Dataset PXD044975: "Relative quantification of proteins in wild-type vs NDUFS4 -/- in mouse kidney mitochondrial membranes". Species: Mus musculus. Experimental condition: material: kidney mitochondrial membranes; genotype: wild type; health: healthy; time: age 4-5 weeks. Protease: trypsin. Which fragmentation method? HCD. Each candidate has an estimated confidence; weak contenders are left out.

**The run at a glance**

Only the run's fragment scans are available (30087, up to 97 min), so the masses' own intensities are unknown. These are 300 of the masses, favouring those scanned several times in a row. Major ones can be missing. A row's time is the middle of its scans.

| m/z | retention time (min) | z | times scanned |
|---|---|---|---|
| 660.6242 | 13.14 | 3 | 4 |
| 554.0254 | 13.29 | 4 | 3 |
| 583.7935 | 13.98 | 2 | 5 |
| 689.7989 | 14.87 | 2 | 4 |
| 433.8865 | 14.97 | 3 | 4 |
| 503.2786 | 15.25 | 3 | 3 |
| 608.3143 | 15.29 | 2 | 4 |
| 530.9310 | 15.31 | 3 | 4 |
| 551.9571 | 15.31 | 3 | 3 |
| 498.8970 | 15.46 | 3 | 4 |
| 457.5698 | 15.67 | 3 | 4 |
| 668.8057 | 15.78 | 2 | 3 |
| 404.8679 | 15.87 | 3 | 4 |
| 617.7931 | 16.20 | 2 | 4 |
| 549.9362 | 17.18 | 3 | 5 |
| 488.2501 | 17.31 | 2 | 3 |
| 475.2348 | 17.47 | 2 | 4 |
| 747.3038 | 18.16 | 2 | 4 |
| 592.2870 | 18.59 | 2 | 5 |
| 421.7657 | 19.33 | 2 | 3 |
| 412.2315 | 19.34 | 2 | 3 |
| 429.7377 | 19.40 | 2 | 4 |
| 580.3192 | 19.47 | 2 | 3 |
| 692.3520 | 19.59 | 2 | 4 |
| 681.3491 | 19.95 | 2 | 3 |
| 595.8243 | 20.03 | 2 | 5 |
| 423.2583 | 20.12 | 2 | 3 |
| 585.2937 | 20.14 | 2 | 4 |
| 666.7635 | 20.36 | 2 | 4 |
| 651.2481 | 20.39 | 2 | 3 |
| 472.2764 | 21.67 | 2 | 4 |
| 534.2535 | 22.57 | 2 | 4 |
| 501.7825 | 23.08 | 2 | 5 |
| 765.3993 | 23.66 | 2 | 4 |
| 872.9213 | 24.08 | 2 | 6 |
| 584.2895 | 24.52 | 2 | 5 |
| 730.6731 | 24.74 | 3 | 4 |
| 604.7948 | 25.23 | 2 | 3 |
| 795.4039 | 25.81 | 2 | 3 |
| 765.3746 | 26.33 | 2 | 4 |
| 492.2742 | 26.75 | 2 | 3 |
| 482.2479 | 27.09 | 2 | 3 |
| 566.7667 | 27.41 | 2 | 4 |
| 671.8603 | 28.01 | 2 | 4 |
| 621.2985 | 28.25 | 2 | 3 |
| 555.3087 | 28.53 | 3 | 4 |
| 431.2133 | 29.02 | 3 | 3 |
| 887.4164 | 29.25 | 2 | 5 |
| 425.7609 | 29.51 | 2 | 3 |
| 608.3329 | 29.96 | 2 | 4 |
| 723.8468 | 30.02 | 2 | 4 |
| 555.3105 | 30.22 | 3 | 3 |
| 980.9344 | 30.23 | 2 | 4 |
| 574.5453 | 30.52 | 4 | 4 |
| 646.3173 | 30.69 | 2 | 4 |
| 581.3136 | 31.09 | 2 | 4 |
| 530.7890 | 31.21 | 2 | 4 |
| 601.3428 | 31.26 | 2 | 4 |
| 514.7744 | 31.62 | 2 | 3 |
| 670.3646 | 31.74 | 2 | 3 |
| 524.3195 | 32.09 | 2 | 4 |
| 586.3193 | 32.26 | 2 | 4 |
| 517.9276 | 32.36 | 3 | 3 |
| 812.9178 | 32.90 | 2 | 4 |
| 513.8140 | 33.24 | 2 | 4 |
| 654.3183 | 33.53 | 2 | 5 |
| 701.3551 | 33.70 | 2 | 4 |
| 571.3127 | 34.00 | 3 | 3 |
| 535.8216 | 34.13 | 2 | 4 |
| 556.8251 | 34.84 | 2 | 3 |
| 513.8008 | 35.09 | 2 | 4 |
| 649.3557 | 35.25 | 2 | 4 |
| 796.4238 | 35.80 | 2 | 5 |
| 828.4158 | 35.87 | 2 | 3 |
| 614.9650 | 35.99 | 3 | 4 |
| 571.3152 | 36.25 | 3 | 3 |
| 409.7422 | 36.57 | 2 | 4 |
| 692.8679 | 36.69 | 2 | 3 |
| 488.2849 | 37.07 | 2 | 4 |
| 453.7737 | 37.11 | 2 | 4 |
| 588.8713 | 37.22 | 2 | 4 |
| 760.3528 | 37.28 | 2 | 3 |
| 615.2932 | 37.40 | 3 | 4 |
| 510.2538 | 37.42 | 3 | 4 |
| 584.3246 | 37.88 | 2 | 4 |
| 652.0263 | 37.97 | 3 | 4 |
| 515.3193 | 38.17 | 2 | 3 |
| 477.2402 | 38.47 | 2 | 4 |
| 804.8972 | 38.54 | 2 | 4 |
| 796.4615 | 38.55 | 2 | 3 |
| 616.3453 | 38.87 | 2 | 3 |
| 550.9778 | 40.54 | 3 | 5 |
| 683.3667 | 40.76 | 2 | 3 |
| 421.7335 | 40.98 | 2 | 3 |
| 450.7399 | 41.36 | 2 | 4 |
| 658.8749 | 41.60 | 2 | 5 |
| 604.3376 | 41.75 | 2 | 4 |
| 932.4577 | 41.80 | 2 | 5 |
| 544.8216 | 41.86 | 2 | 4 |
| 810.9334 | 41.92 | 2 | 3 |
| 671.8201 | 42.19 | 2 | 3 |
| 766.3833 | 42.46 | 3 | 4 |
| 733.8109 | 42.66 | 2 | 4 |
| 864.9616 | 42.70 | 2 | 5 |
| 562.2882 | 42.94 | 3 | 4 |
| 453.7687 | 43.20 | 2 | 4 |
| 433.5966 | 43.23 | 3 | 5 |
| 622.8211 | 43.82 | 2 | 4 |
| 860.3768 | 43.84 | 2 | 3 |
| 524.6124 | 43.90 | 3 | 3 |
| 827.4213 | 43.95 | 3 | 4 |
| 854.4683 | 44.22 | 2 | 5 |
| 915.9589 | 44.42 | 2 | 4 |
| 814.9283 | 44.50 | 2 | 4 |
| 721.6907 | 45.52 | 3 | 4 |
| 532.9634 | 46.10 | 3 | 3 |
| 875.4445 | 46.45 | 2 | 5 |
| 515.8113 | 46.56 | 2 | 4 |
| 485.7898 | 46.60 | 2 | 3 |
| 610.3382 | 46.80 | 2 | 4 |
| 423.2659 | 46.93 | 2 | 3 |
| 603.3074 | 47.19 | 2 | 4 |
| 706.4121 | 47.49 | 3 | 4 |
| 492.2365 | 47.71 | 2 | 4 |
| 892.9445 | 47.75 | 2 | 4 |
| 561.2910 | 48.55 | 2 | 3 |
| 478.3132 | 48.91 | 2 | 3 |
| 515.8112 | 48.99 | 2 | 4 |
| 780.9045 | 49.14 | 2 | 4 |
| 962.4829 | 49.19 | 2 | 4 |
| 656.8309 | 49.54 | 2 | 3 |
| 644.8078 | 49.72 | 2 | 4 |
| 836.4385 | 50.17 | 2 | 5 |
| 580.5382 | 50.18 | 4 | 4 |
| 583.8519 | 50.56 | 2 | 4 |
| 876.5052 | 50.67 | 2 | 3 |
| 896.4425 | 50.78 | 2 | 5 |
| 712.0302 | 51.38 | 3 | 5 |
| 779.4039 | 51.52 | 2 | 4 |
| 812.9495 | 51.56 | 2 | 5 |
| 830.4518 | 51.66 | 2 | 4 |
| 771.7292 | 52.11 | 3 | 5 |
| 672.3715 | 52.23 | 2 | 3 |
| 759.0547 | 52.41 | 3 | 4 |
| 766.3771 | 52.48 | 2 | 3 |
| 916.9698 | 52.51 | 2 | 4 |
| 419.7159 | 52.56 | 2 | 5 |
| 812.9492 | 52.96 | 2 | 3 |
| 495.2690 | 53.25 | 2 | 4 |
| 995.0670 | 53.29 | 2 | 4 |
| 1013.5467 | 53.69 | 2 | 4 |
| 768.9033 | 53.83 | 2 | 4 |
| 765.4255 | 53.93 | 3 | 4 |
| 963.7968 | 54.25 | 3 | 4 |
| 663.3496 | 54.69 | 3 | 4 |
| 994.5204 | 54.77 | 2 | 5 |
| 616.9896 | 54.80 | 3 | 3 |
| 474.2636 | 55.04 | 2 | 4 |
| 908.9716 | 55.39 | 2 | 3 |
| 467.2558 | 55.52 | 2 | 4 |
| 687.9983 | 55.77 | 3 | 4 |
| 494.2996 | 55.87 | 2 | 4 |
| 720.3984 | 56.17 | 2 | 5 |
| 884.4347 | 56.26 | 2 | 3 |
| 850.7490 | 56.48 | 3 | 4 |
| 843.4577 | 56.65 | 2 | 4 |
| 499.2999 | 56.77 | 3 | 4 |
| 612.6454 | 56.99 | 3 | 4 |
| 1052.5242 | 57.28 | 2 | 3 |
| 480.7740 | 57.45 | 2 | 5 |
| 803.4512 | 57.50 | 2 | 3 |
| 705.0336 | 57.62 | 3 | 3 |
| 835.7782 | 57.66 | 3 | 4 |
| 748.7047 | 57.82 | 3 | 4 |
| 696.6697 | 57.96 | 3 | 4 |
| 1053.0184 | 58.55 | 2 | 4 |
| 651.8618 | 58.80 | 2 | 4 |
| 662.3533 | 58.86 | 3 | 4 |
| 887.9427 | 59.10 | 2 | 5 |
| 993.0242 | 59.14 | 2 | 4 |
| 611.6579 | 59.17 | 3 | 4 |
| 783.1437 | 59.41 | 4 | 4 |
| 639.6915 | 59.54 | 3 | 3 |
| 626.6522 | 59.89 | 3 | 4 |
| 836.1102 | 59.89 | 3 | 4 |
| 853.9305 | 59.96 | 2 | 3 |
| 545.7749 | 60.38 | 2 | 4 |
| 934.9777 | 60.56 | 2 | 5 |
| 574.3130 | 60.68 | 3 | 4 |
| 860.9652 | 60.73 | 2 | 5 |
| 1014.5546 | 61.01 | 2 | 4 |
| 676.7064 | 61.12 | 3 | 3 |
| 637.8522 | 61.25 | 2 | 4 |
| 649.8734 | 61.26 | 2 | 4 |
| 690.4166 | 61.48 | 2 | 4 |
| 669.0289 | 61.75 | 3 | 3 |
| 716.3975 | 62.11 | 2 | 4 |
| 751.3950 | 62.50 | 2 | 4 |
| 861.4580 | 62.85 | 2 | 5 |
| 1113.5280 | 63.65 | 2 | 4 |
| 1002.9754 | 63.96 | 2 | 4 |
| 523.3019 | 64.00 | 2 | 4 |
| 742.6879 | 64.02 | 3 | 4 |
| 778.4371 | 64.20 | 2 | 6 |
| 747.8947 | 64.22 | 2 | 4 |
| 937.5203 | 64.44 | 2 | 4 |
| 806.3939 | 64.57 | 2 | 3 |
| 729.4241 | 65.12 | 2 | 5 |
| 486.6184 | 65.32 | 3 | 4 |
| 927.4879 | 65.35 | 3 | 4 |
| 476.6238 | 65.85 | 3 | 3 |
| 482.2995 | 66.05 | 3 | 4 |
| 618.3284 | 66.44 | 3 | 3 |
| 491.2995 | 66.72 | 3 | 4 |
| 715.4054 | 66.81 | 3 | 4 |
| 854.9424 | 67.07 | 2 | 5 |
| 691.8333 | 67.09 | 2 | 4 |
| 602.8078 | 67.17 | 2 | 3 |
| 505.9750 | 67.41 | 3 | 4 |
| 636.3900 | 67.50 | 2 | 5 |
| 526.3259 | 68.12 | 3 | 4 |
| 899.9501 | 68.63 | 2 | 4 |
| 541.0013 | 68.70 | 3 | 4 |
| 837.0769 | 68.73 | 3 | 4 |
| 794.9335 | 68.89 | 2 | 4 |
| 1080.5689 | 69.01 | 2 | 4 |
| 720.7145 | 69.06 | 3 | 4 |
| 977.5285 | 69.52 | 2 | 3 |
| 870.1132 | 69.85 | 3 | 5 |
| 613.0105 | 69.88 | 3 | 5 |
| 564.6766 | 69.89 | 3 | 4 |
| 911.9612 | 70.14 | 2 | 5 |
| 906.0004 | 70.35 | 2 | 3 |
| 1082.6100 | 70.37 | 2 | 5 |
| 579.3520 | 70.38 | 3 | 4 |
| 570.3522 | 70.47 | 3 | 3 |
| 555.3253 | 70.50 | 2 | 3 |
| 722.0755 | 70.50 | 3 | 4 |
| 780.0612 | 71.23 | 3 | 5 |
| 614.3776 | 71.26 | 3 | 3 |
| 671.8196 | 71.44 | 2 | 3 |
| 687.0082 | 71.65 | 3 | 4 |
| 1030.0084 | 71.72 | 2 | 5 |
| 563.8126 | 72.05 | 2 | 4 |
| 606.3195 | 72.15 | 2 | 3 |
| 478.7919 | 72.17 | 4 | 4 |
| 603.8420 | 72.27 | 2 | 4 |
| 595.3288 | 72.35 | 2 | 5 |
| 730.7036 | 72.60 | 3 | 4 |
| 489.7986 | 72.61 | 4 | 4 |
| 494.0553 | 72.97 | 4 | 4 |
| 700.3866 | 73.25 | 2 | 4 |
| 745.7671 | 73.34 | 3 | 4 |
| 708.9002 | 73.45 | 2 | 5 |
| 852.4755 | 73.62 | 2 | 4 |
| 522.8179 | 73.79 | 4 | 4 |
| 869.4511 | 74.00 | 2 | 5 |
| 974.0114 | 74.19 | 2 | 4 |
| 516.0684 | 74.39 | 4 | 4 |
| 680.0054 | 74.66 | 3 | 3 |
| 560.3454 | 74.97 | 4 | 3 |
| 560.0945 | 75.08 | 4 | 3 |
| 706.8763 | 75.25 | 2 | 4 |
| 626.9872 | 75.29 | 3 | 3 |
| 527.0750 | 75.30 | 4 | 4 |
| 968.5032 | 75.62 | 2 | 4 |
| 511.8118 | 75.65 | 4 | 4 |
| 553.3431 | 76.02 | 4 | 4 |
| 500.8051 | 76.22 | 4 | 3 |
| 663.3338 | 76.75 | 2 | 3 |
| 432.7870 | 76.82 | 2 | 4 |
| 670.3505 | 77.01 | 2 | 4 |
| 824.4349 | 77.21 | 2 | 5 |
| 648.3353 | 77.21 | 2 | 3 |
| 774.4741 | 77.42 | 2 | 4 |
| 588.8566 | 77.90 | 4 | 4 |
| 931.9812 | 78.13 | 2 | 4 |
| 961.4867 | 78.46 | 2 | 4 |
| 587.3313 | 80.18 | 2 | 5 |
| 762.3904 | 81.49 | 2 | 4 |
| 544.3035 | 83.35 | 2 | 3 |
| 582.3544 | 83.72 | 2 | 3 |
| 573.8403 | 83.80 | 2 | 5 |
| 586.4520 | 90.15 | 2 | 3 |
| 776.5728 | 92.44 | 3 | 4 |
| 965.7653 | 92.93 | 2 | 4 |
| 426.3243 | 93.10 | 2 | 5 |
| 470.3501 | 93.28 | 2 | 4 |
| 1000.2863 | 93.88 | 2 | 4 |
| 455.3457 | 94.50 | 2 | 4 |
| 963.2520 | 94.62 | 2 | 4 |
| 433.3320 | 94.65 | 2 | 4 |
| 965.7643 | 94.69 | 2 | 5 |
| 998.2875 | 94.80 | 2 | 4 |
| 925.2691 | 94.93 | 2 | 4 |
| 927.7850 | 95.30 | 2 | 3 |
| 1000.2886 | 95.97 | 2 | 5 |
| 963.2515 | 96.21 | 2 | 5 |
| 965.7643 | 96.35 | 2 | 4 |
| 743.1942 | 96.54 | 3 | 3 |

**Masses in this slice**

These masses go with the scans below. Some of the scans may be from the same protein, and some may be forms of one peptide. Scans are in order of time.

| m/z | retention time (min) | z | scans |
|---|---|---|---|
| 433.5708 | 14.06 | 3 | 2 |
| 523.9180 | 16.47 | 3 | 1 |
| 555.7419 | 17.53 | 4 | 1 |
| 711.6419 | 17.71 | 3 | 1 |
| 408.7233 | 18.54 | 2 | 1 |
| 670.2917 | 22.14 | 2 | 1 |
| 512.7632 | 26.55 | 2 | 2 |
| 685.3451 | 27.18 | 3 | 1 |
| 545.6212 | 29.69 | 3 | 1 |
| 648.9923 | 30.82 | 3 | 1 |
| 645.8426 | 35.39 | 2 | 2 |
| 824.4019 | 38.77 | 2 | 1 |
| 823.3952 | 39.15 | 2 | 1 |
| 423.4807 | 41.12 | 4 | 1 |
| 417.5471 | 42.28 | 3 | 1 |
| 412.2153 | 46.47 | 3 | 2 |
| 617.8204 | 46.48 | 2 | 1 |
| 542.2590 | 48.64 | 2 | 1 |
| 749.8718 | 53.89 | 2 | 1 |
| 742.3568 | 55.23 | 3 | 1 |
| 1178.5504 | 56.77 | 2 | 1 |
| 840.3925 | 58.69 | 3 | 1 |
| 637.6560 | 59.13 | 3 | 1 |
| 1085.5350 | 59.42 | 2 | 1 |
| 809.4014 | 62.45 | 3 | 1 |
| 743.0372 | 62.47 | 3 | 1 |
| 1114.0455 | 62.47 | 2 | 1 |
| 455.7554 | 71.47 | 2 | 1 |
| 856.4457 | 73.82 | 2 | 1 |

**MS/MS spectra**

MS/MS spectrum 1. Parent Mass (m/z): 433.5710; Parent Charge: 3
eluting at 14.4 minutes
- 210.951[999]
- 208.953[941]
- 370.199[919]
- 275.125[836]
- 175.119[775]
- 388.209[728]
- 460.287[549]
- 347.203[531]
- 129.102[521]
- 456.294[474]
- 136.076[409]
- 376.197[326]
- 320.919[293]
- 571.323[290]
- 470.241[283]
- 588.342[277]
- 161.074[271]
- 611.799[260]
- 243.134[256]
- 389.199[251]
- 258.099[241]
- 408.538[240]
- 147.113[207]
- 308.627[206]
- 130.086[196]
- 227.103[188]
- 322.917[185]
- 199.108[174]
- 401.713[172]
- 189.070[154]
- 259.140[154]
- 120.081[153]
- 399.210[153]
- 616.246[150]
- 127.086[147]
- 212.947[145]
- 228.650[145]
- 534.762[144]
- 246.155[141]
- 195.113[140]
Best match: HHLPPEQLATR
ID confidence: 0.99
Protein: Succinate dehydrogenase [ubiquinone] flavoprotein subunit, mitochondrial (Sdha, Q8K2B3)
What each peak is: y1 = 175.119 | int(PP) = 195.113 | int(PE-CO) = 199.108 | int(PE) = 227.103 | b4²⁺ = 243.134 | y2-NH3 = 259.140 | b2 = 275.125 | y3 = 347.203 | b3-H2O = 370.199 | b3 = 388.209 | y7-NH3²⁺ = 399.210 | y4 = 460.287 | y5-NH3 = 571.323 | y5 = 588.342

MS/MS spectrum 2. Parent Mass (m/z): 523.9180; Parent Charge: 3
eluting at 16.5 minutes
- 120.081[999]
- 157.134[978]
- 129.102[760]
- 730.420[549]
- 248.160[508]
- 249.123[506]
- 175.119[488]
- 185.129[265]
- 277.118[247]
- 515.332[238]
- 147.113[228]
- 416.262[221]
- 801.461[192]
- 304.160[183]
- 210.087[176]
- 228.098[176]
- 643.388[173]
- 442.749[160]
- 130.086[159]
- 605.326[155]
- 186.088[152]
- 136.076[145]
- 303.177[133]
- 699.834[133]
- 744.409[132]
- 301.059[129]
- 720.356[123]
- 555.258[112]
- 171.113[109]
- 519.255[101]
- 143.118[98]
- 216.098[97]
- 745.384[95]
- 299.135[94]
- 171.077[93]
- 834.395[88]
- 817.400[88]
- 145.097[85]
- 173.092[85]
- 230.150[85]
Best match: ALFESSTNN(deam)NKDTK
ID confidence: 0.90
Protein: Unconventional myosin-VI (Myo6, Q64331)
What each peak is: imm F = 120.081 | y1-H2O = 129.102 | y1-NH3 = 130.086 | y1 = 147.113 | a2 = 157.134 | y3-H2O²⁺ = 173.092 | b2 = 185.129 | y2-H2O = 230.150 | y2 = 248.160 | y10²⁺ = 555.258 | y5 = 605.326 | y6 = 720.356 | y7 = 834.395

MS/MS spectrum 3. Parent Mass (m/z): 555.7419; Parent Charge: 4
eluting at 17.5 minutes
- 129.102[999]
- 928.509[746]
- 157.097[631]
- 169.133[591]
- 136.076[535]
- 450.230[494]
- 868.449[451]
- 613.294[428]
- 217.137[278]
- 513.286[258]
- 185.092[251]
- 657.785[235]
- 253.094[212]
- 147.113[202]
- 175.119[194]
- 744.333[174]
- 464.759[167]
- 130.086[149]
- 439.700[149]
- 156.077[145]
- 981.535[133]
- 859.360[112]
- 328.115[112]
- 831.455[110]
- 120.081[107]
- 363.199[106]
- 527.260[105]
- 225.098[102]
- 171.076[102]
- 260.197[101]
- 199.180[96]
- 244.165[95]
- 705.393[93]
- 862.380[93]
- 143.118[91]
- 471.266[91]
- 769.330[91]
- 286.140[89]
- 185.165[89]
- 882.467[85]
Best match: LMDHGQSHPDDKDMYSTRS
ID confidence: 0.90
Protein: MICOS complex subunit Mic27 (Apool, Q78IK4)
What each peak is: imm Y = 136.076 | a2 = 217.137 | int(PDD) = 328.115 | y3 = 363.199 | y4 = 450.230 | y5 = 613.294 | y11²⁺ = 657.785 | y6 = 744.333 | b7 = 769.330 | y7 = 859.360

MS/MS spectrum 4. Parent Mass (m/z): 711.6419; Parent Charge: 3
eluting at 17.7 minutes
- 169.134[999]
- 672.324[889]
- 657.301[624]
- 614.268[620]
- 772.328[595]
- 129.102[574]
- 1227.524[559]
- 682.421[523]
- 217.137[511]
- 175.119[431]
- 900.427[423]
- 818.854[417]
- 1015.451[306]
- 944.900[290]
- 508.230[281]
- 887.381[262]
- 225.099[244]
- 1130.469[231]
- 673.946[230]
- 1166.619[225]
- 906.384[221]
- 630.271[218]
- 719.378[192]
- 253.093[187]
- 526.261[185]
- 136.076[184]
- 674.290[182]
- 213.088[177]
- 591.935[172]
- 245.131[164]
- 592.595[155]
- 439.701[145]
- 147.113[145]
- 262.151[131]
Relative to scan 3, the neutral mass is about 87.03 Da lighter. Shifted by that mass, divided by the ion's charge: scan 3's y5 to 526.261 (y4 here), y6 to 657.301 (y5 here), y7 to 772.328 (y6 here), y11²⁺ to 614.268 (y10²⁺ here).
Best match: LMDHGQSHPDDKDMYSTR
ID confidence: 0.99
Protein: MICOS complex subunit Mic27 (Apool, Q78IK4)
What each peak is: imm Y = 136.076 | y1 = 175.119 | int(PD) = 213.088 | a2 = 217.137 | int(SH) = 225.099 | b2 = 245.131 | int(DH) = 253.093 | y8²⁺ = 508.230 | y4 = 526.261 | y10²⁺ = 614.268 | y16³⁺ = 630.271 | y5 = 657.301 | y17³⁺ = 673.946 | y11-NH3²⁺ = 674.290 | y6 = 772.328 | y14²⁺ = 818.854 | y15²⁺ = 887.381 | y7 = 900.427 | b8 = 906.384 | y16²⁺ = 944.900 | y8 = 1015.451 | y9 = 1130.469 | y10 = 1227.524

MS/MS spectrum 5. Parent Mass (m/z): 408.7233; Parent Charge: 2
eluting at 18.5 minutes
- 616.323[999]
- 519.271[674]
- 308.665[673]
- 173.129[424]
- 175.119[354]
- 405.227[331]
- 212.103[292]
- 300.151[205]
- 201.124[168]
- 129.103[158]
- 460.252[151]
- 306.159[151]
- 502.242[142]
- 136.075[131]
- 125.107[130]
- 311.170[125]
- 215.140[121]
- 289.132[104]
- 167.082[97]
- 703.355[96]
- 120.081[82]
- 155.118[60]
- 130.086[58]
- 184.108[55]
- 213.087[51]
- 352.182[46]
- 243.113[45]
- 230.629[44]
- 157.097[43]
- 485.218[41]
Best match: LSPNVMR
ID confidence: 0.99
Protein: Enoyl-CoA delta isomerase 3, peroxisomal (Eci3, Q78JN3)
What each peak is: a2 = 173.129 | y1 = 175.119 | int(PN-CO) = 184.108 | b2 = 201.124 | int(PN) = 212.103 | y2-NH3 = 289.132 | y5-NH3²⁺ = 300.151 | y2 = 306.159 | y5²⁺ = 308.665 | int(PNV) = 311.170 | y6²⁺ = 352.182 | y3 = 405.227 | y4-NH3 = 502.242 | y4 = 519.271 | y5 = 616.323 | y6 = 703.355

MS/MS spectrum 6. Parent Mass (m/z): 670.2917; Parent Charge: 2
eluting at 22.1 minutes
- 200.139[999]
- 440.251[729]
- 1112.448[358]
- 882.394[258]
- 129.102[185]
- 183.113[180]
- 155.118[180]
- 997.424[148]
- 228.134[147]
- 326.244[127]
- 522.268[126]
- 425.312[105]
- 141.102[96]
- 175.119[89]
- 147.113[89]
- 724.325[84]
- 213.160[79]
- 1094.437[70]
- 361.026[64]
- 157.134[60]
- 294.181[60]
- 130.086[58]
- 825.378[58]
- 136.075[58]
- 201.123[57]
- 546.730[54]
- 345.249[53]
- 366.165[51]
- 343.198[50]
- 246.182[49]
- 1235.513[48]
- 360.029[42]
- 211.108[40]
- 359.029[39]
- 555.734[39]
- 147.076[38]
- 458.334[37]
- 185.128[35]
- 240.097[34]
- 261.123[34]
Best match: NIDDGTSDRPYS
ID confidence: 0.99
Protein: Large ribosomal subunit protein eL27 (Rpl27, P61358)
What each peak is: imm Y = 136.075 | a2 = 200.139 | b2-NH3 = 211.108 | b2 = 228.134 | int(PY) = 261.123 | y3 = 366.165 | y4 = 522.268 | y6 = 724.325 | y7 = 825.378 | y8 = 882.394 | y9 = 997.424 | y10-H2O = 1094.437 | y10 = 1112.448

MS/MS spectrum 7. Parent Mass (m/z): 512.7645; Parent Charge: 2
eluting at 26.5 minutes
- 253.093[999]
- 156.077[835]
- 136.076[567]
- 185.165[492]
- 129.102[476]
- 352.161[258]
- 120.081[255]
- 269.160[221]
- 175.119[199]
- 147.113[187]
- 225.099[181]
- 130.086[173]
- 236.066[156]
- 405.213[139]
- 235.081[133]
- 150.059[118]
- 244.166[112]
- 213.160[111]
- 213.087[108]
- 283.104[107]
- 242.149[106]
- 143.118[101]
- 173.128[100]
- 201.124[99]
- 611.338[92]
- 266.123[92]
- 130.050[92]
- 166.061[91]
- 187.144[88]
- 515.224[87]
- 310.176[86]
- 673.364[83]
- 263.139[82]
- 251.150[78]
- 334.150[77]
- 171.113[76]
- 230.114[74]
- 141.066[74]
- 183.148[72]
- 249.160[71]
Best match: DHVYLQLH
ID confidence: 0.98
Protein: Succinate dehydrogenase [ubiquinone] flavoprotein subunit, mitochondrial (Sdha, Q8K2B3)
What each peak is: imm Y = 136.076 | y1 = 156.077 | a2 = 225.099 | b2-H2O = 235.081 | int(LQ) = 242.149 | y2-H2O = 251.150 | b2 = 253.093 | int(VY) = 263.139 | y2 = 269.160 | b3-H2O = 334.150 | b3 = 352.161 | int(YLQ) = 405.213 | b4 = 515.224 | y5 = 673.364

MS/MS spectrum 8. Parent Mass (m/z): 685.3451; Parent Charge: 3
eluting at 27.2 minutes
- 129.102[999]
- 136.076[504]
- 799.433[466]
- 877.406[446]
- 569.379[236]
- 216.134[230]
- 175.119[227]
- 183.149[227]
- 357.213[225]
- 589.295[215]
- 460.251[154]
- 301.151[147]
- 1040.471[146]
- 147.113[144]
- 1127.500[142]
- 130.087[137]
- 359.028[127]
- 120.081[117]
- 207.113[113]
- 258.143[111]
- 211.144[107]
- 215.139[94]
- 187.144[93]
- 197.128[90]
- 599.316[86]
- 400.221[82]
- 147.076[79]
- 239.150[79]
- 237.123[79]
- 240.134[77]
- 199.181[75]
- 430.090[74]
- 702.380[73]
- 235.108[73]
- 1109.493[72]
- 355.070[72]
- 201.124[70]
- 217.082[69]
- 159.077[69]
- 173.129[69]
Best match: VRVDEYDYSKPIQ(deam)GQQK
ID confidence: 0.90
Protein: Succinate dehydrogenase [ubiquinone] flavoprotein subunit, mitochondrial (Sdha, Q8K2B3)
What each peak is: b2-NH3²⁺ = 120.081 | y1-H2O = 129.102 | y1-NH3 = 130.087 | imm Y = 136.076 | y1 = 147.113 | int(PI-CO) = 183.149 | int(PI) = 211.144 | int(SK) = 216.134 | b2-NH3 = 239.150 | y2-NH3 = 258.143 | y7²⁺ = 400.221 | y4 = 460.251 | y5 = 589.295 | b5 = 599.316 | y6 = 702.380 | y7 = 799.433 | b7 = 877.406 | b8 = 1040.471 | b9-H2O = 1109.493 | b9 = 1127.500

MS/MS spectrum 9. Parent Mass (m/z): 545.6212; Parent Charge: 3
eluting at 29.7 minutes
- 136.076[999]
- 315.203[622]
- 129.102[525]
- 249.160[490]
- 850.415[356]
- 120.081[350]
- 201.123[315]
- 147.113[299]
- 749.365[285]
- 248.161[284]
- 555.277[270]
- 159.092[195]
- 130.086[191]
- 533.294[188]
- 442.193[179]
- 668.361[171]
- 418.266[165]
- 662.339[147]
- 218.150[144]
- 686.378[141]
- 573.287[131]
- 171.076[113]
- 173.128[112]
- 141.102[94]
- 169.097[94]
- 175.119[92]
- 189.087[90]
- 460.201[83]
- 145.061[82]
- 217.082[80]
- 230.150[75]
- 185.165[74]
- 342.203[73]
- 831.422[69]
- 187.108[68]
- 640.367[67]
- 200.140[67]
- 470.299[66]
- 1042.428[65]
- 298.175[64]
Best match: ESKDILVTSEDGITK
ID confidence: 0.99
Protein: Enoyl-CoA delta isomerase 3, peroxisomal (Eci3, Q78JN3) (or a close relative)
What each peak is: y1-H2O = 129.102 | y1-NH3 = 130.086 | y1 = 147.113 | a2 = 189.087 | y4-NH3²⁺ = 201.123 | b2 = 217.082 | y2-H2O = 230.150 | y2 = 248.161 | int(DIL) = 342.203 | y4 = 418.266 | b4-H2O = 442.193 | b4 = 460.201 | int(KDIL) = 470.299 | y5 = 533.294 | b5-H2O = 555.277 | b5 = 573.287 | y6 = 662.339 | b6-H2O = 668.361 | b6 = 686.378 | y7 = 749.365 | y8 = 850.415

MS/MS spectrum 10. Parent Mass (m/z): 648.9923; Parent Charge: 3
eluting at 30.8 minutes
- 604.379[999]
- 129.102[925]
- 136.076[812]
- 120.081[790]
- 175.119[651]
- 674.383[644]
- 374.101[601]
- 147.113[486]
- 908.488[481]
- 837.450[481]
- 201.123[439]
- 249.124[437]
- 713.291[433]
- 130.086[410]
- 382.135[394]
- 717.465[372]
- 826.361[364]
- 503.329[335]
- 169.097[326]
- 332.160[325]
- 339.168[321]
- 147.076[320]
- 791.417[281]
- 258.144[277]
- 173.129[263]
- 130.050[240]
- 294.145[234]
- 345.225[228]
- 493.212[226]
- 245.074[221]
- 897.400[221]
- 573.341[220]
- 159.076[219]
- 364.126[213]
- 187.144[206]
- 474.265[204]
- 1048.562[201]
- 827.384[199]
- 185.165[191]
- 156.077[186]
Best match: DEHPAYLASDEITTVRK
ID confidence: 0.99
Protein: Dynamin-like GTPase OPA1, mitochondrial (Opa1, P58281)
What each peak is: y1-H2O = 129.102 | y1-NH3 = 130.086 | imm Y = 136.076 | y1 = 147.113 | b2 = 245.074 | int(PAY) = 332.160 | b3-H2O = 364.126 | b3 = 382.135 | y4 = 503.329 | y5 = 604.379 | b6 = 713.291 | y6 = 717.465 | b7 = 826.361 | b8 = 897.400 | y9 = 1048.562

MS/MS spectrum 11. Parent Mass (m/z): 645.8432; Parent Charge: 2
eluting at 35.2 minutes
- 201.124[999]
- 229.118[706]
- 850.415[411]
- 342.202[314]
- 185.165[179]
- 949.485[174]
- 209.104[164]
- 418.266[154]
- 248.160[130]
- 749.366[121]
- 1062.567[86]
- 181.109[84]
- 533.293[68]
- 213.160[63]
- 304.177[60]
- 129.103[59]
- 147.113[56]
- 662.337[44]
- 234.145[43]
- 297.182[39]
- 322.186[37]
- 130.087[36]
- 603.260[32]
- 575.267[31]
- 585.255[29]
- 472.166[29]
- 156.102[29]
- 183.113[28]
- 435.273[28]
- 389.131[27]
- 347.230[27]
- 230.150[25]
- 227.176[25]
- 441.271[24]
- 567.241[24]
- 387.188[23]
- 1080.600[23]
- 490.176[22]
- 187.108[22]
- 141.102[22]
Compared with scan 9, the neutral mass is about 344.17 Da lighter. Recurring here: scan 9's y1, y2, y4, y5, y6, y7 and y8. Shifted by that mass: that scan's b5 to 229.118 (b2 here), b6 to 342.202 (b3 here).
Best match: DILVTSEDGITK
ID confidence: 0.99
Protein: Enoyl-CoA delta isomerase 3, peroxisomal (Eci3, Q78JN3) (or a close relative)
What each peak is: y1-H2O = 129.103 | y1-NH3 = 130.087 | y1 = 147.113 | int(LV-CO) = 185.165 | a2 = 201.124 | int(LV) = 213.160 | int(IL) = 227.176 | b2 = 229.118 | y2-H2O = 230.150 | y2 = 248.160 | b3 = 342.202 | int(DGIT) = 387.188 | int(SEDG) = 389.131 | y4 = 418.266 | b4 = 441.271 | y5 = 533.293 | y6 = 662.337 | y7 = 749.366 | y8 = 850.415 | y9 = 949.485 | y10 = 1062.567

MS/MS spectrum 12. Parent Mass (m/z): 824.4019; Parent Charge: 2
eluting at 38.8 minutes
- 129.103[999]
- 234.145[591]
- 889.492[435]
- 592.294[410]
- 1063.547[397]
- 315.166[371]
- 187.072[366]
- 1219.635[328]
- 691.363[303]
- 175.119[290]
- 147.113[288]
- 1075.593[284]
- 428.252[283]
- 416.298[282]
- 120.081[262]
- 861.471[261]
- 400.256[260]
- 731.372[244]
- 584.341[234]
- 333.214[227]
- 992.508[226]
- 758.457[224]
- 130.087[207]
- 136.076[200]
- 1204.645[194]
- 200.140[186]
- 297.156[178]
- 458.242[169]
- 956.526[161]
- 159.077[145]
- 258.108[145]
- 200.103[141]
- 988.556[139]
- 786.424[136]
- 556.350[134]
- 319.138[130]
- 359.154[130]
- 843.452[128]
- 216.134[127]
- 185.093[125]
Best match: AN(deam)AGEESVMNLDKLR
ID confidence: 0.98
Protein: Succinate dehydrogenase [ubiquinone] flavoprotein subunit, mitochondrial (Sdha, Q8K2B3)
What each peak is: a2 = 159.077 | y1 = 175.119 | b2 = 187.072 | b3 = 258.108 | y3 = 416.298 | int(VMNL) = 458.242 | y13²⁺ = 731.372 | y6 = 758.457 | y7 = 889.492 | y8 = 988.556 | y9 = 1075.593 | y10 = 1204.645

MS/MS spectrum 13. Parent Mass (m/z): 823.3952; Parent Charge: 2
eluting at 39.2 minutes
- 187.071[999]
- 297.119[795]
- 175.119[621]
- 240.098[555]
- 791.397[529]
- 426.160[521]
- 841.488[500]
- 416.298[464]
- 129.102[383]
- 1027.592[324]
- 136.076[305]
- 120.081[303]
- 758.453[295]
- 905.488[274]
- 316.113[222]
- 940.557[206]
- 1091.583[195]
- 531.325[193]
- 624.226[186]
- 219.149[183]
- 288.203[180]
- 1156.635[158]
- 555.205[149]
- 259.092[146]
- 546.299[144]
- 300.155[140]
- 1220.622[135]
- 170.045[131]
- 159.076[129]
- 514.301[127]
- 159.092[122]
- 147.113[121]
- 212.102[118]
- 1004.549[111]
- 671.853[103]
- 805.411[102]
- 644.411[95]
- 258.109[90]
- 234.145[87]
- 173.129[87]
Against scan 12, the neutral mass is about 2.01 Da lighter. Shared peaks include scan 12's y1, y3 and y6.
Best match: AN(-nh3)AGEESVM(ox)NLDKLR
ID confidence: 0.70
Protein: Succinate dehydrogenase [ubiquinone] flavoprotein subunit, mitochondrial (Sdha, Q8K2B3), if the peptide is right
What each peak is: int(GE-CO) = 159.076 | y1 = 175.119 | int(GE) = 187.071 | a3 = 212.102 | b3 = 240.098 | int(AGE) = 258.109 | int(EE) = 259.092 | y2 = 288.203 | b4 = 297.119 | int(GEE) = 316.113 | y3 = 416.298 | b5 = 426.160 | y4-NH3 = 514.301 | y4 = 531.325 | y9²⁺ = 546.299 | b6 = 555.205 | b7-H2O = 624.226 | y5 = 644.411 | y6 = 758.453 | parent-CH4SO²⁺ = 791.397 | y7-CH4SO = 841.488 | y7 = 905.488 | y8-CH4SO = 940.557 | y8 = 1004.549 | y9-CH4SO = 1027.592 | y9 = 1091.583 | y10-CH4SO = 1156.635 | y10 = 1220.622

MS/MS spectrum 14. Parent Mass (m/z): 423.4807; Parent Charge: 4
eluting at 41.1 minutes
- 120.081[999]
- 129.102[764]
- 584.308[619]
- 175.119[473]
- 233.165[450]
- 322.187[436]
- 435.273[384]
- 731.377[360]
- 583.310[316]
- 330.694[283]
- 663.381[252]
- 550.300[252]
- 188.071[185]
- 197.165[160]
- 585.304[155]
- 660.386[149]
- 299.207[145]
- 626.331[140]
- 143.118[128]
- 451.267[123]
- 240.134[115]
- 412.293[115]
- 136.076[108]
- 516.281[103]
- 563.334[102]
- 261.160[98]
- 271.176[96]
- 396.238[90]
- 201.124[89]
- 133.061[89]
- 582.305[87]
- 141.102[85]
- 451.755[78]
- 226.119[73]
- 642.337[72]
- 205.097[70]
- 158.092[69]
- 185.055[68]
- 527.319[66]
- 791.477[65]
Best match: KIGLDDEEKLDLFR
ID confidence: 0.99
Protein: Unconventional myosin-VI (Myo6, Q64331)
What each peak is: imm F = 120.081 | b3-H2O²⁺ = 141.102 | y1-NH3 = 158.092 | y1 = 175.119 | int(LF-CO) = 233.165 | int(LF) = 261.160 | b3 = 299.207 | y2 = 322.187 | y6²⁺ = 396.238 | b4 = 412.293 | y3 = 435.273 | y7-H2O²⁺ = 451.755 | y8-H2O²⁺ = 516.281 | b5 = 527.319 | y4 = 550.300 | b6 = 642.337 | y5 = 663.381 | y6 = 791.477

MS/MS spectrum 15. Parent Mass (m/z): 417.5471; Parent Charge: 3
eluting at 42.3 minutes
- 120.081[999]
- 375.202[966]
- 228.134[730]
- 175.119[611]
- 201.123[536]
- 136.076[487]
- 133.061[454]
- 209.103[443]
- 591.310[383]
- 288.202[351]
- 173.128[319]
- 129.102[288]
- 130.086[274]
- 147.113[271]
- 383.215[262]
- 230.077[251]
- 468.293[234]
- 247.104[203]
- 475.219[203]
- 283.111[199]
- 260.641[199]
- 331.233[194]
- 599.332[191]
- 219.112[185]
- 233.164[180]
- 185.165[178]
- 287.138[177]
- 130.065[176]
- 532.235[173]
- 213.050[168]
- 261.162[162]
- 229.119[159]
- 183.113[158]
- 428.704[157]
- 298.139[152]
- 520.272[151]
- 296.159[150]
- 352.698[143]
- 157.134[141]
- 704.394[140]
Best match: M(ox)YLDIMHALK
ID confidence: 0.55
Next best: MYLDIM(ox)HALK (0.15)
Positional isomers that this scan does not fully resolve.
Protein: Enoyl-CoA delta isomerase 3, peroxisomal (Eci3, Q78JN3), if the peptide is right
What each peak is (top candidate): y1-H2O = 129.102 | y1-NH3 = 130.086 | imm Y = 136.076 | y1 = 147.113 | a2 = 283.111 | y3 = 331.233 | y4 = 468.293 | b4-CH4SO = 475.219 | y5 = 599.332

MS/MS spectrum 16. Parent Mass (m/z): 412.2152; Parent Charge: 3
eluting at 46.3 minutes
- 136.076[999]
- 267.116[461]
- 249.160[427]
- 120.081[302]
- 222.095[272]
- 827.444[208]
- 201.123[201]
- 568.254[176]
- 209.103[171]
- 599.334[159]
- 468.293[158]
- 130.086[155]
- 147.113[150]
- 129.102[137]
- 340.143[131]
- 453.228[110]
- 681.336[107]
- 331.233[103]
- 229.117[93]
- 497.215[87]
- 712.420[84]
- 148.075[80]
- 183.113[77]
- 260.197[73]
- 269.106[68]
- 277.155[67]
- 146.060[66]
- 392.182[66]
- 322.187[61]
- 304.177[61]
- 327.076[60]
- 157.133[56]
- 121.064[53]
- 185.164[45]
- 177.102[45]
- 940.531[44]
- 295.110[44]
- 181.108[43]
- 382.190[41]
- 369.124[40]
Best match: MYLDIMHALK
ID confidence: 0.99
Protein: Enoyl-CoA delta isomerase 3, peroxisomal (Eci3, Q78JN3)
What each peak is: y1-H2O = 129.102 | y1-NH3 = 130.086 | imm Y = 136.076 | y1 = 147.113 | int(HA-CO) = 181.108 | int(LD-CO) = 201.123 | int(HA) = 209.103 | int(LD) = 229.117 | int(YL-CO) = 249.160 | y2 = 260.197 | a2 = 267.116 | int(MH) = 269.106 | int(YL) = 277.155 | b2 = 295.110 | int(HAL) = 322.187 | y3 = 331.233 | int(MHA) = 340.143 | int(IMH) = 382.190 | int(YLD) = 392.182 | int(IMHA) = 453.228 | y4 = 468.293 | int(DIMH) = 497.215 | y5 = 599.334 | y6 = 712.420 | y7 = 827.444 | y8 = 940.531

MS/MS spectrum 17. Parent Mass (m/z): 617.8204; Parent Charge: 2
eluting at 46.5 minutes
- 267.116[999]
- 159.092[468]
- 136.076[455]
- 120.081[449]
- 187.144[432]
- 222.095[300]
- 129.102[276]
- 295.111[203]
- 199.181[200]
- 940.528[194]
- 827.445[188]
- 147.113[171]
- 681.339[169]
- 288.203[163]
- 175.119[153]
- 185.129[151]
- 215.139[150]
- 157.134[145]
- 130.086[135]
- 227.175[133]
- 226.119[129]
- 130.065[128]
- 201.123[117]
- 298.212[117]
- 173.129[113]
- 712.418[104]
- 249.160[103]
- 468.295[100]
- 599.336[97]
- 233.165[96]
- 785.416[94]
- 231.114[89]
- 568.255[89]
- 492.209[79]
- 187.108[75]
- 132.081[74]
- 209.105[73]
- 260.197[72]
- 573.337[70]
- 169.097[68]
Same neutral mass as scan 16, at another charge and at about the same time. Shared peaks include scan 16's b2, y1, y2, y4, y5, y6, y7 and y8.
Best match: MYLDIMHALK
ID confidence: 0.99
Protein: Enoyl-CoA delta isomerase 3, peroxisomal (Eci3, Q78JN3)
What each peak is: y1-H2O = 129.102 | y1-NH3 = 130.086 | imm Y = 136.076 | y1 = 147.113 | y2 = 260.197 | a2 = 267.116 | b2 = 295.111 | y4 = 468.295 | y5 = 599.336 | y6 = 712.418 | y7 = 827.445 | y8 = 940.528

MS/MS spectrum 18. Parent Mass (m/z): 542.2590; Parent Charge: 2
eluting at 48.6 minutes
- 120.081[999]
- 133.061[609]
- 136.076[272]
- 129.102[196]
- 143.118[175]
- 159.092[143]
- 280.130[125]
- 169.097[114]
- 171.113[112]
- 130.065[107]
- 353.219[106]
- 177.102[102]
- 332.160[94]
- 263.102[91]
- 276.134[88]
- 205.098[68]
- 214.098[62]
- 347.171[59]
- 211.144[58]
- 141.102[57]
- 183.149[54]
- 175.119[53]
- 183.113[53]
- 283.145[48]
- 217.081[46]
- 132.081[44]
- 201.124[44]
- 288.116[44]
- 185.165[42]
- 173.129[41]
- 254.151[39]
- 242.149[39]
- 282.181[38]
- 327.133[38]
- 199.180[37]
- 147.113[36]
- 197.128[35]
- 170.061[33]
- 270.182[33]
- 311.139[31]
Best match: AAFGLSEAGFN
ID confidence: 0.55
Protein: Succinate dehydrogenase [ubiquinone] flavoprotein subunit, mitochondrial (Sdha, Q8K2B3), if the peptide is right
What each peak is: imm F = 120.081 | y1 = 133.061 | int(GL-CO) = 143.118 | int(GL) = 171.113 | int(LS-CO) = 173.129 | int(FG-CO) = 177.102 | int(LS-H2O) = 183.113 | int(LS) = 201.124 | int(FG) = 205.098 | int(SE) = 217.081 | y2-NH3 = 263.102 | int(AFG) = 276.134 | y2 = 280.130 | int(SEA) = 288.116 | b4 = 347.171

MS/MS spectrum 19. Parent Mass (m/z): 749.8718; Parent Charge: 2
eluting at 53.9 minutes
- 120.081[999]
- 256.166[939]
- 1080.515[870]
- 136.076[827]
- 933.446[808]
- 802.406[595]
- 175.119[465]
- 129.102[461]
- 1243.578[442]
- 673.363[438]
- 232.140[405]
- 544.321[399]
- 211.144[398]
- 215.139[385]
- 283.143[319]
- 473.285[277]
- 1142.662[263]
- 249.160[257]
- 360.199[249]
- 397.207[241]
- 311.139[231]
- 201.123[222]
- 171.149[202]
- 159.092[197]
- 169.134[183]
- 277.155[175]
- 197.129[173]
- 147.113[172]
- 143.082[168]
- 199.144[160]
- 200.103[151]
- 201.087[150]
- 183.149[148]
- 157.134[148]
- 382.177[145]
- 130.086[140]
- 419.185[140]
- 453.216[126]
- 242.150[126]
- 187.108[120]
Best match: AAIYFMEEALQGR
ID confidence: 0.99
Protein: Dynamin-like GTPase OPA1, mitochondrial (Opa1, P58281)
What each peak is: imm F = 120.081 | imm Y = 136.076 | b2 = 143.082 | y1 = 175.119 | int(EA) = 201.087 | y2 = 232.140 | int(LQ) = 242.150 | int(IY-CO) = 249.160 | b3 = 256.166 | int(IY) = 277.155 | int(YF-CO) = 283.143 | int(YF) = 311.139 | y3 = 360.199 | y4 = 473.285 | y5 = 544.321 | y6 = 673.363 | y7 = 802.406 | y8 = 933.446 | y9 = 1080.515 | y10 = 1243.578

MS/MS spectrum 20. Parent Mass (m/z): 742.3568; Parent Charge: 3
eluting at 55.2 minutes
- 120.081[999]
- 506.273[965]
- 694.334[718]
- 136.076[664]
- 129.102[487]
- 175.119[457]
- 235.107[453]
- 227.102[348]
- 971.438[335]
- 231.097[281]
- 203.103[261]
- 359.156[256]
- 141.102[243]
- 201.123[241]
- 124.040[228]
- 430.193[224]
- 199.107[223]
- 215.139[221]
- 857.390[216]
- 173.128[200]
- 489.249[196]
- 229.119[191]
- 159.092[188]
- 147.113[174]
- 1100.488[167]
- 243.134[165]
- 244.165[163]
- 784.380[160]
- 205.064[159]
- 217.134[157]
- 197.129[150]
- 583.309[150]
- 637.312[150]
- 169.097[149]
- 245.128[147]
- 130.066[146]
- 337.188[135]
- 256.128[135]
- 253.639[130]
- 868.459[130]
Best match: TEQAPASVVELENYGMPFSR
ID confidence: 0.99
Protein: Succinate dehydrogenase [ubiquinone] flavoprotein subunit, mitochondrial (Sdha, Q8K2B3)
What each peak is: imm F = 120.081 | imm Y = 136.076 | int(AP-CO) = 141.102 | int(AP) = 169.097 | y1 = 175.119 | int(VE-CO) = 201.123 | a2 = 203.103 | int(EL-CO) = 215.139 | int(VE) = 229.119 | b2 = 231.097 | int(FS) = 235.107 | int(EL) = 243.134 | y2-NH3 = 245.128 | y4²⁺ = 253.639 | int(PAS) = 256.128 | b3 = 359.156 | b4 = 430.193 | y4-NH3 = 489.249 | y4 = 506.273 | int(PASVVE) = 583.309 | y5 = 637.312 | y6 = 694.334 | b8 = 784.380 | y7 = 857.390 | y8 = 971.438 | y9 = 1100.488

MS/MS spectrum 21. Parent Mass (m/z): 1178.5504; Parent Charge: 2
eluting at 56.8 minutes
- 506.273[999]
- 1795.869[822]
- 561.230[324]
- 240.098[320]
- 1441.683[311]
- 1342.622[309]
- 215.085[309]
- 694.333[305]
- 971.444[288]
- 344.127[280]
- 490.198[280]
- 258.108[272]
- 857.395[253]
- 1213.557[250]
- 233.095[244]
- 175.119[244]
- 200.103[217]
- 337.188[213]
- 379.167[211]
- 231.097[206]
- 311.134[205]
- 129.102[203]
Relative to scan 20, the neutral mass is about 131.04 Da heavier. Recurring here: that scan's y1, y4, y6, y7 and y8. Shifted by that mass: that scan's b3 to 490.198 (b4 here), b4 to 561.230 (b5 here).
Best match: MTEQAPASVVELENYGMPFSR
ID confidence: 0.99
Protein: Succinate dehydrogenase [ubiquinone] flavoprotein subunit, mitochondrial (Sdha, Q8K2B3)
What each peak is: y1 = 175.119 | int(QA) = 200.103 | b2-H2O = 215.085 | int(TE) = 231.097 | b2 = 233.095 | int(EQ-H2O) = 240.098 | int(EQ) = 258.108 | b3-H2O = 344.127 | b4 = 490.198 | y4 = 506.273 | b5 = 561.230 | y6 = 694.333 | y7 = 857.395 | y8 = 971.444 | y10 = 1213.557 | y11 = 1342.622 | y12 = 1441.683 | y16 = 1795.869

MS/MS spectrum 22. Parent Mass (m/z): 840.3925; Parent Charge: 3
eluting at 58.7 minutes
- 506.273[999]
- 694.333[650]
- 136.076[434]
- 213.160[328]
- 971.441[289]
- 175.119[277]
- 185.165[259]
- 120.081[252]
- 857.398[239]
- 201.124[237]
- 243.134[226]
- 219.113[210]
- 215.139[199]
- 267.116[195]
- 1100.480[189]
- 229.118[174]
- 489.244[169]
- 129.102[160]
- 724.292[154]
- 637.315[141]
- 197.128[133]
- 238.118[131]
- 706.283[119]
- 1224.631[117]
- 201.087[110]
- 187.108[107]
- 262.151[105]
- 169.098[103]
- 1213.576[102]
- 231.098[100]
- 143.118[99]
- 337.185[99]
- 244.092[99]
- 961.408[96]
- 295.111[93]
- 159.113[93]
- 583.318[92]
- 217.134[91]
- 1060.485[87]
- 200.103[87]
Compared with scan 21, this peptide measures about 163.07 Da heavier. The peaks in common include that scan's y1, y4, y6, y7, y8 and y10. Shifted by that mass: that scan's b5 to 724.292 (b6 here).
Best match: YMTEQAPASVVELENYGMPFSR
ID confidence: 0.99
Protein: Succinate dehydrogenase [ubiquinone] flavoprotein subunit, mitochondrial (Sdha, Q8K2B3)
What each peak is: imm F = 120.081 | imm Y = 136.076 | int(SV-CO) = 159.113 | int(AP) = 169.098 | y1 = 175.119 | int(SV) = 187.108 | int(QA) = 200.103 | int(VE-CO) = 201.124 | int(EL-CO) = 215.139 | int(VE) = 229.118 | int(TE) = 231.098 | int(EL) = 243.134 | int(EN) = 244.092 | y2 = 262.151 | a2 = 267.116 | b2 = 295.111 | y4-NH3 = 489.244 | y4 = 506.273 | y5 = 637.315 | y6 = 694.333 | b6-H2O = 706.283 | b6 = 724.292 | y7 = 857.398 | b9-H2O = 961.408 | y8 = 971.441 | b10-H2O = 1060.485 | y9 = 1100.480 | y10 = 1213.576

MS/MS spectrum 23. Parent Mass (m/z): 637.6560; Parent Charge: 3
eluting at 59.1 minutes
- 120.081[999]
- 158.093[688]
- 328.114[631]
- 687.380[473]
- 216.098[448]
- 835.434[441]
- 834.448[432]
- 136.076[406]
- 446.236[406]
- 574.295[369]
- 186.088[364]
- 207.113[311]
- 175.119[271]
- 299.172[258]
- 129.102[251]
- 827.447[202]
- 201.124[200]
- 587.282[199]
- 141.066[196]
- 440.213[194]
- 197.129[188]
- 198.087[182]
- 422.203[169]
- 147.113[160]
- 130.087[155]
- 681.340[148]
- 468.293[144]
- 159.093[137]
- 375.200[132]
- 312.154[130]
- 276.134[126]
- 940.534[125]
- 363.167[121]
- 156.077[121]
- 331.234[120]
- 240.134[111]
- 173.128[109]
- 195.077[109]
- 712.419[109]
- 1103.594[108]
Against scan 17, the neutral mass is about 676.32 Da heavier. Recurring here: scan 17's y1, y4, y6, y7 and y8.
Best match: NAISFQM(ox)YLDIMHALK
ID confidence: 0.99
Protein: Enoyl-CoA delta isomerase 3, peroxisomal (Eci3, Q78JN3)
What each peak is: imm F = 120.081 | y1-H2O = 129.102 | y1-NH3 = 130.087 | imm Y = 136.076 | y1 = 147.113 | a2 = 158.093 | b2 = 186.088 | b3 = 299.172 | y3 = 331.234 | int(SFQ) = 363.167 | y4 = 468.293 | y11-NH3²⁺ = 681.340 | y6 = 712.419 | y7 = 827.447 | y8 = 940.534 | y9 = 1103.594

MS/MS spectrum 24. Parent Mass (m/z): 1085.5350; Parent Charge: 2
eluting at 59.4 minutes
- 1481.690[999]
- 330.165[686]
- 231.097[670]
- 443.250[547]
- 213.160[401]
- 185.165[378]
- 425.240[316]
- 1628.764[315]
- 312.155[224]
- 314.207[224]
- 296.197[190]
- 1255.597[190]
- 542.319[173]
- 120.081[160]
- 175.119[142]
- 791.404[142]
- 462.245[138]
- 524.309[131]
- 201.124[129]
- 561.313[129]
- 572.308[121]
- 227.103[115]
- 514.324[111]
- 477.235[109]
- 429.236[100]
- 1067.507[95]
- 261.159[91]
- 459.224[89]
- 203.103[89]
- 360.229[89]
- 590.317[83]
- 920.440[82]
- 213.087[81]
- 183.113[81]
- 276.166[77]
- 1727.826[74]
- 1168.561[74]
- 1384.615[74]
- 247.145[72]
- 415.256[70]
Best match: LVTEVFPESTFETEVWTR
ID confidence: 0.99
Protein: Enoyl-CoA delta isomerase 3, peroxisomal (Eci3, Q78JN3) (or a close relative)
What each peak is: imm F = 120.081 | y1 = 175.119 | int(VT-H2O) = 183.113 | a2 = 185.165 | int(VT) = 201.124 | int(TE-CO) = 203.103 | int(TE-H2O) = 213.087 | b2 = 213.160 | int(PE) = 227.103 | int(TE) = 231.097 | int(VF) = 247.145 | y2 = 276.166 | b3-H2O = 296.197 | int(VTE-H2O) = 312.155 | b3 = 314.207 | int(VTE) = 330.165 | a4 = 415.256 | b4-H2O = 425.240 | int(VTEV) = 429.236 | b4 = 443.250 | y3 = 462.245 | int(TEVF) = 477.235 | a5 = 514.324 | b5-H2O = 524.309 | b5 = 542.319 | y4 = 561.313 | y6 = 791.404 | y7 = 920.440 | y8 = 1067.507 | y9 = 1168.561 | y10 = 1255.597 | y12 = 1481.690 | y13 = 1628.764 | y14 = 1727.826

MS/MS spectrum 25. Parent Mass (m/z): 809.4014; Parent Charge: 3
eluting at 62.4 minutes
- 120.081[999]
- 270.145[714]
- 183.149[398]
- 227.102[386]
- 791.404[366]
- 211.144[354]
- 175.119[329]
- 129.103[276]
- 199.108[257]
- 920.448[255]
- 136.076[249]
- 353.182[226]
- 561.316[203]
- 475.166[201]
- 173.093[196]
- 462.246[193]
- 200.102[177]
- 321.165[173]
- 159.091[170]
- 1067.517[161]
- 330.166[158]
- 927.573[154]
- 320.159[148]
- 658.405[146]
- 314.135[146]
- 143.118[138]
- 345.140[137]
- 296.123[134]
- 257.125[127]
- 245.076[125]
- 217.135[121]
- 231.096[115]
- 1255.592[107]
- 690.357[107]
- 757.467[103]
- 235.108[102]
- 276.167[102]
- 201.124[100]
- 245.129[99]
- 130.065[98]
Compared with scan 24, the neutral mass is about 256.13 Da heavier. Recurring here: that scan's y1, y2, y3, y4, y6, y7, y8 and y10.
Best match: AQGLVTEVFPESTFETEVWTR
ID confidence: 0.99
Protein: Enoyl-CoA delta isomerase 3, peroxisomal (Eci3, Q78JN3) (or a close relative)
What each peak is: imm F = 120.081 | imm W = 159.091 | y1 = 175.119 | int(PE-CO) = 199.108 | b2 = 200.102 | int(VT) = 201.124 | int(FP-CO) = 217.135 | int(PE) = 227.102 | int(TE) = 231.096 | int(FP) = 245.129 | b3 = 257.125 | y2 = 276.167 | int(PES-H2O) = 296.123 | int(PES) = 314.135 | int(VTE) = 330.166 | b4-NH3 = 353.182 | y3 = 462.246 | y4 = 561.316 | y5 = 690.357 | y6 = 791.404 | y7 = 920.448 | y8 = 1067.517 | y10 = 1255.592

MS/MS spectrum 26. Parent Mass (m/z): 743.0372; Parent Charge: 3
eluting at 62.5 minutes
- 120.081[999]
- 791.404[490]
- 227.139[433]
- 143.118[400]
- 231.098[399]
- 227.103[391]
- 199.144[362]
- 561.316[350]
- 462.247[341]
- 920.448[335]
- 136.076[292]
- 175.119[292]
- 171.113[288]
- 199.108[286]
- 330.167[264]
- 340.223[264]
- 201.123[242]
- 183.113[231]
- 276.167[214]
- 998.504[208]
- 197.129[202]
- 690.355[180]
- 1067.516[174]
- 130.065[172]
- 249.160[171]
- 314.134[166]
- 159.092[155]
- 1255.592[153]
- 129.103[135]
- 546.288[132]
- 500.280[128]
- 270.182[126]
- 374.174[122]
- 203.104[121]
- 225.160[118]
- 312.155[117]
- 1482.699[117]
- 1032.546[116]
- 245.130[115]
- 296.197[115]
Relative to scan 24, the neutral mass is about 57.03 Da heavier. The peaks in common include scan 24's y1, y2, y3, y4, y6, y7, y8 and y10.
Best match: GLVTEVFPESTFETEVWTR
ID confidence: 0.99
Protein: Enoyl-CoA delta isomerase 3, peroxisomal (Eci3, Q78JN3) (or a close relative)
What each peak is: imm F = 120.081 | a2 = 143.118 | imm W = 159.092 | b2 = 171.113 | y1 = 175.119 | int(VT-H2O) = 183.113 | int(PE-CO) = 199.108 | int(VT) = 201.123 | int(TE-CO) = 203.104 | int(PE) = 227.103 | int(TE) = 231.098 | int(FP) = 245.130 | b3 = 270.182 | y2 = 276.167 | int(VTE-H2O) = 312.155 | int(PES) = 314.134 | int(VTE) = 330.167 | int(FPE) = 374.174 | y3 = 462.247 | y4 = 561.316 | y5 = 690.355 | y6 = 791.404 | y7 = 920.448 | y8 = 1067.516 | y10 = 1255.592

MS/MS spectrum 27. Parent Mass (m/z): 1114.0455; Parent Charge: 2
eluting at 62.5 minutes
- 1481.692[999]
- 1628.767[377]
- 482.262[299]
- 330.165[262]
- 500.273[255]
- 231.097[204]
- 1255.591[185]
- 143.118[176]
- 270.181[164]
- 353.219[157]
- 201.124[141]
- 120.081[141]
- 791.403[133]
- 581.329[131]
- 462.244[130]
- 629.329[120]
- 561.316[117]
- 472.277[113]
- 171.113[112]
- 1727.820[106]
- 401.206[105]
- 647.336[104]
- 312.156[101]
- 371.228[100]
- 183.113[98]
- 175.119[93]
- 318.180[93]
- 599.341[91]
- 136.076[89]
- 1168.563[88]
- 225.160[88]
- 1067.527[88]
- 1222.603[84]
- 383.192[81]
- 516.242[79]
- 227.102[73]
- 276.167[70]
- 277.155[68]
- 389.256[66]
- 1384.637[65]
Same neutral mass as scan 26, in a different charge state and at about the same time. The peaks in common include that scan's b3, y1, y2, y3, y4, y6, y8 and y10.
Best match: GLVTEVFPESTFETEVWTR
ID confidence: 0.99
Protein: Enoyl-CoA delta isomerase 3, peroxisomal (Eci3, Q78JN3) (or a close relative)
What each peak is: imm F = 120.081 | a2 = 143.118 | b2 = 171.113 | y1 = 175.119 | int(VT-H2O) = 183.113 | int(VT) = 201.124 | int(PE) = 227.102 | int(TE) = 231.097 | b3 = 270.181 | y2 = 276.167 | int(VTE-H2O) = 312.156 | int(VTE) = 330.165 | b4-H2O = 353.219 | b4 = 371.228 | y3 = 462.244 | a5 = 472.277 | b5-H2O = 482.262 | b5 = 500.273 | int(TEVW) = 516.242 | y4 = 561.316 | b6-H2O = 581.329 | b6 = 599.341 | y6 = 791.403 | y8 = 1067.527 | y9 = 1168.563 | y10 = 1255.591 | y11 = 1384.637 | y12 = 1481.692 | y13 = 1628.767 | y14 = 1727.820

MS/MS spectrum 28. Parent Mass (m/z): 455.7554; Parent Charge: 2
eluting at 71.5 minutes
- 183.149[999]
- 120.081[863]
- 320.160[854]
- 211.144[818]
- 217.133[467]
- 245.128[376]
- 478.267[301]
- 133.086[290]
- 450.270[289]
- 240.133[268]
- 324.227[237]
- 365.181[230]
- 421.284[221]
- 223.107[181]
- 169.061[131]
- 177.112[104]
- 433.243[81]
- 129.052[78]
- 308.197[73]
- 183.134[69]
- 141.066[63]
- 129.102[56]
Best match: unknown

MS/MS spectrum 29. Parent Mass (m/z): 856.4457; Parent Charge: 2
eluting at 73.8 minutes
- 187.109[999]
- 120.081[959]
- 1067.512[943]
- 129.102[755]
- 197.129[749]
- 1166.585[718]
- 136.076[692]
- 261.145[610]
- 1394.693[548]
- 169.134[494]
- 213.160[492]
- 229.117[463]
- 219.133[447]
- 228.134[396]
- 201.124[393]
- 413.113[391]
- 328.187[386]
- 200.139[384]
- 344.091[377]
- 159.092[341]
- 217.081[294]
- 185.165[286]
Best match: KSLIDMYSEVLDVLS
ID confidence: 0.90
Protein: Dynamin-like GTPase OPA1, mitochondrial (Opa1, P58281)
What each peak is: imm Y = 136.076 | y2-H2O = 201.124 | y2 = 219.133 | int(VLD) = 328.187 | b9 = 1067.512 | b10 = 1166.585 | b12 = 1394.693

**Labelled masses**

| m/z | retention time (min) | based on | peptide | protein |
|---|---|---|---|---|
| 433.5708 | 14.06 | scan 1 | HHLPPEQLATR | Sdha |
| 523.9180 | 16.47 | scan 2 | ALFESSTNN(deam)NKDTK | Myo6 |
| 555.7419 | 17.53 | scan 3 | LMDHGQSHPDDKDMYSTRS | Apool |
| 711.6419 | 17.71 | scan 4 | LMDHGQSHPDDKDMYSTR | Apool |
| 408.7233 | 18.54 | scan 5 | LSPNVMR | Eci3 |
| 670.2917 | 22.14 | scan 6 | NIDDGTSDRPYS | Rpl27 |
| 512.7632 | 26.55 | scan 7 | DHVYLQLH | Sdha |
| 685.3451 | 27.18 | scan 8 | VRVDEYDYSKPIQ(deam)GQQK | Sdha |
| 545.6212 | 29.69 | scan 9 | ESKDILVTSEDGITK | Eci3 (or a close relative) |
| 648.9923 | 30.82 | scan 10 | DEHPAYLASDEITTVRK | Opa1 |
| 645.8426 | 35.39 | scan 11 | DILVTSEDGITK | Eci3 (or a close relative) |
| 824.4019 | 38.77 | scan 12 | AN(deam)AGEESVMNLDKLR | Sdha |
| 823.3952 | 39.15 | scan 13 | AN(-nh3)AGEESVM(ox)NLDKLR (uncertain) | Sdha, if the peptide is right |
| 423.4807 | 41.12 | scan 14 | KIGLDDEEKLDLFR | Myo6 |
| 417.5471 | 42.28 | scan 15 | M(ox)YLDIMHALK (uncertain) | Eci3, if the peptide is right |
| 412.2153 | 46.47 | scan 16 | MYLDIMHALK | Eci3 |
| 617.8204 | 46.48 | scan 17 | MYLDIMHALK | Eci3 |
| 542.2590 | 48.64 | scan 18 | AAFGLSEAGFN (uncertain) | Sdha, if the peptide is right |
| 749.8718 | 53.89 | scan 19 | AAIYFMEEALQGR | Opa1 |
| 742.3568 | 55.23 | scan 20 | TEQAPASVVELENYGMPFSR | Sdha |
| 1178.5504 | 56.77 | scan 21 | MTEQAPASVVELENYGMPFSR | Sdha |
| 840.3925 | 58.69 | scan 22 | YMTEQAPASVVELENYGMPFSR | Sdha |
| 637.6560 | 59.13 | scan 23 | NAISFQM(ox)YLDIMHALK | Eci3 |
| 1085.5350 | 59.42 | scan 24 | LVTEVFPESTFETEVWTR | Eci3 (or a close relative) |
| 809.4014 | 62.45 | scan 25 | AQGLVTEVFPESTFETEVWTR | Eci3 (or a close relative) |
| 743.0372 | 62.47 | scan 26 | GLVTEVFPESTFETEVWTR | Eci3 (or a close relative) |
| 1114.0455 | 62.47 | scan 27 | GLVTEVFPESTFETEVWTR | Eci3 (or a close relative) |
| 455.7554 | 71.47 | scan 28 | unknown | - |
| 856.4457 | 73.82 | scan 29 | KSLIDMYSEVLDVLS | Opa1 |

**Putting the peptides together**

- Scans 1, 7, 8, 12, 20, 21 and 22: 7 peptides of Succinate dehydrogenase [ubiquinone] flavoprotein subunit, mitochondrial (Sdha, Q8K2B3). These scans cover residues 141-162, 362-379, 486-500 and 599-615 of its 664 residues. Scans 13 and 18 may belong here too.
- Scans 2 and 14: 2 peptides of Unconventional myosin-VI (Myo6, Q64331). These scans cover residues 326-339 and 619-632 of its 1262 residues.
- Scans 3 and 4: 2 peptides of MICOS complex subunit Mic27 (Apool, Q78IK4). These scans cover residues 247-265 of its 265 residues.
- Scans 5, 9, 11, 16, 17, 23, 24, 25, 26 and 27: 8 peptides of Enoyl-CoA delta isomerase 3, peroxisomal (Eci3, Q78JN3). These scans cover residues 60-74, 84-99, 234-254 and 261-267 of its 317 residues. 5 of the peptides could also come from a close relative. Scan 15 may belong here too.
- Scans 10, 19 and 29: 3 peptides of Dynamin-like GTPase OPA1, mitochondrial (Opa1, P58281). These scans cover residues 262-276, 743-755 and 803-819 of its 960 residues.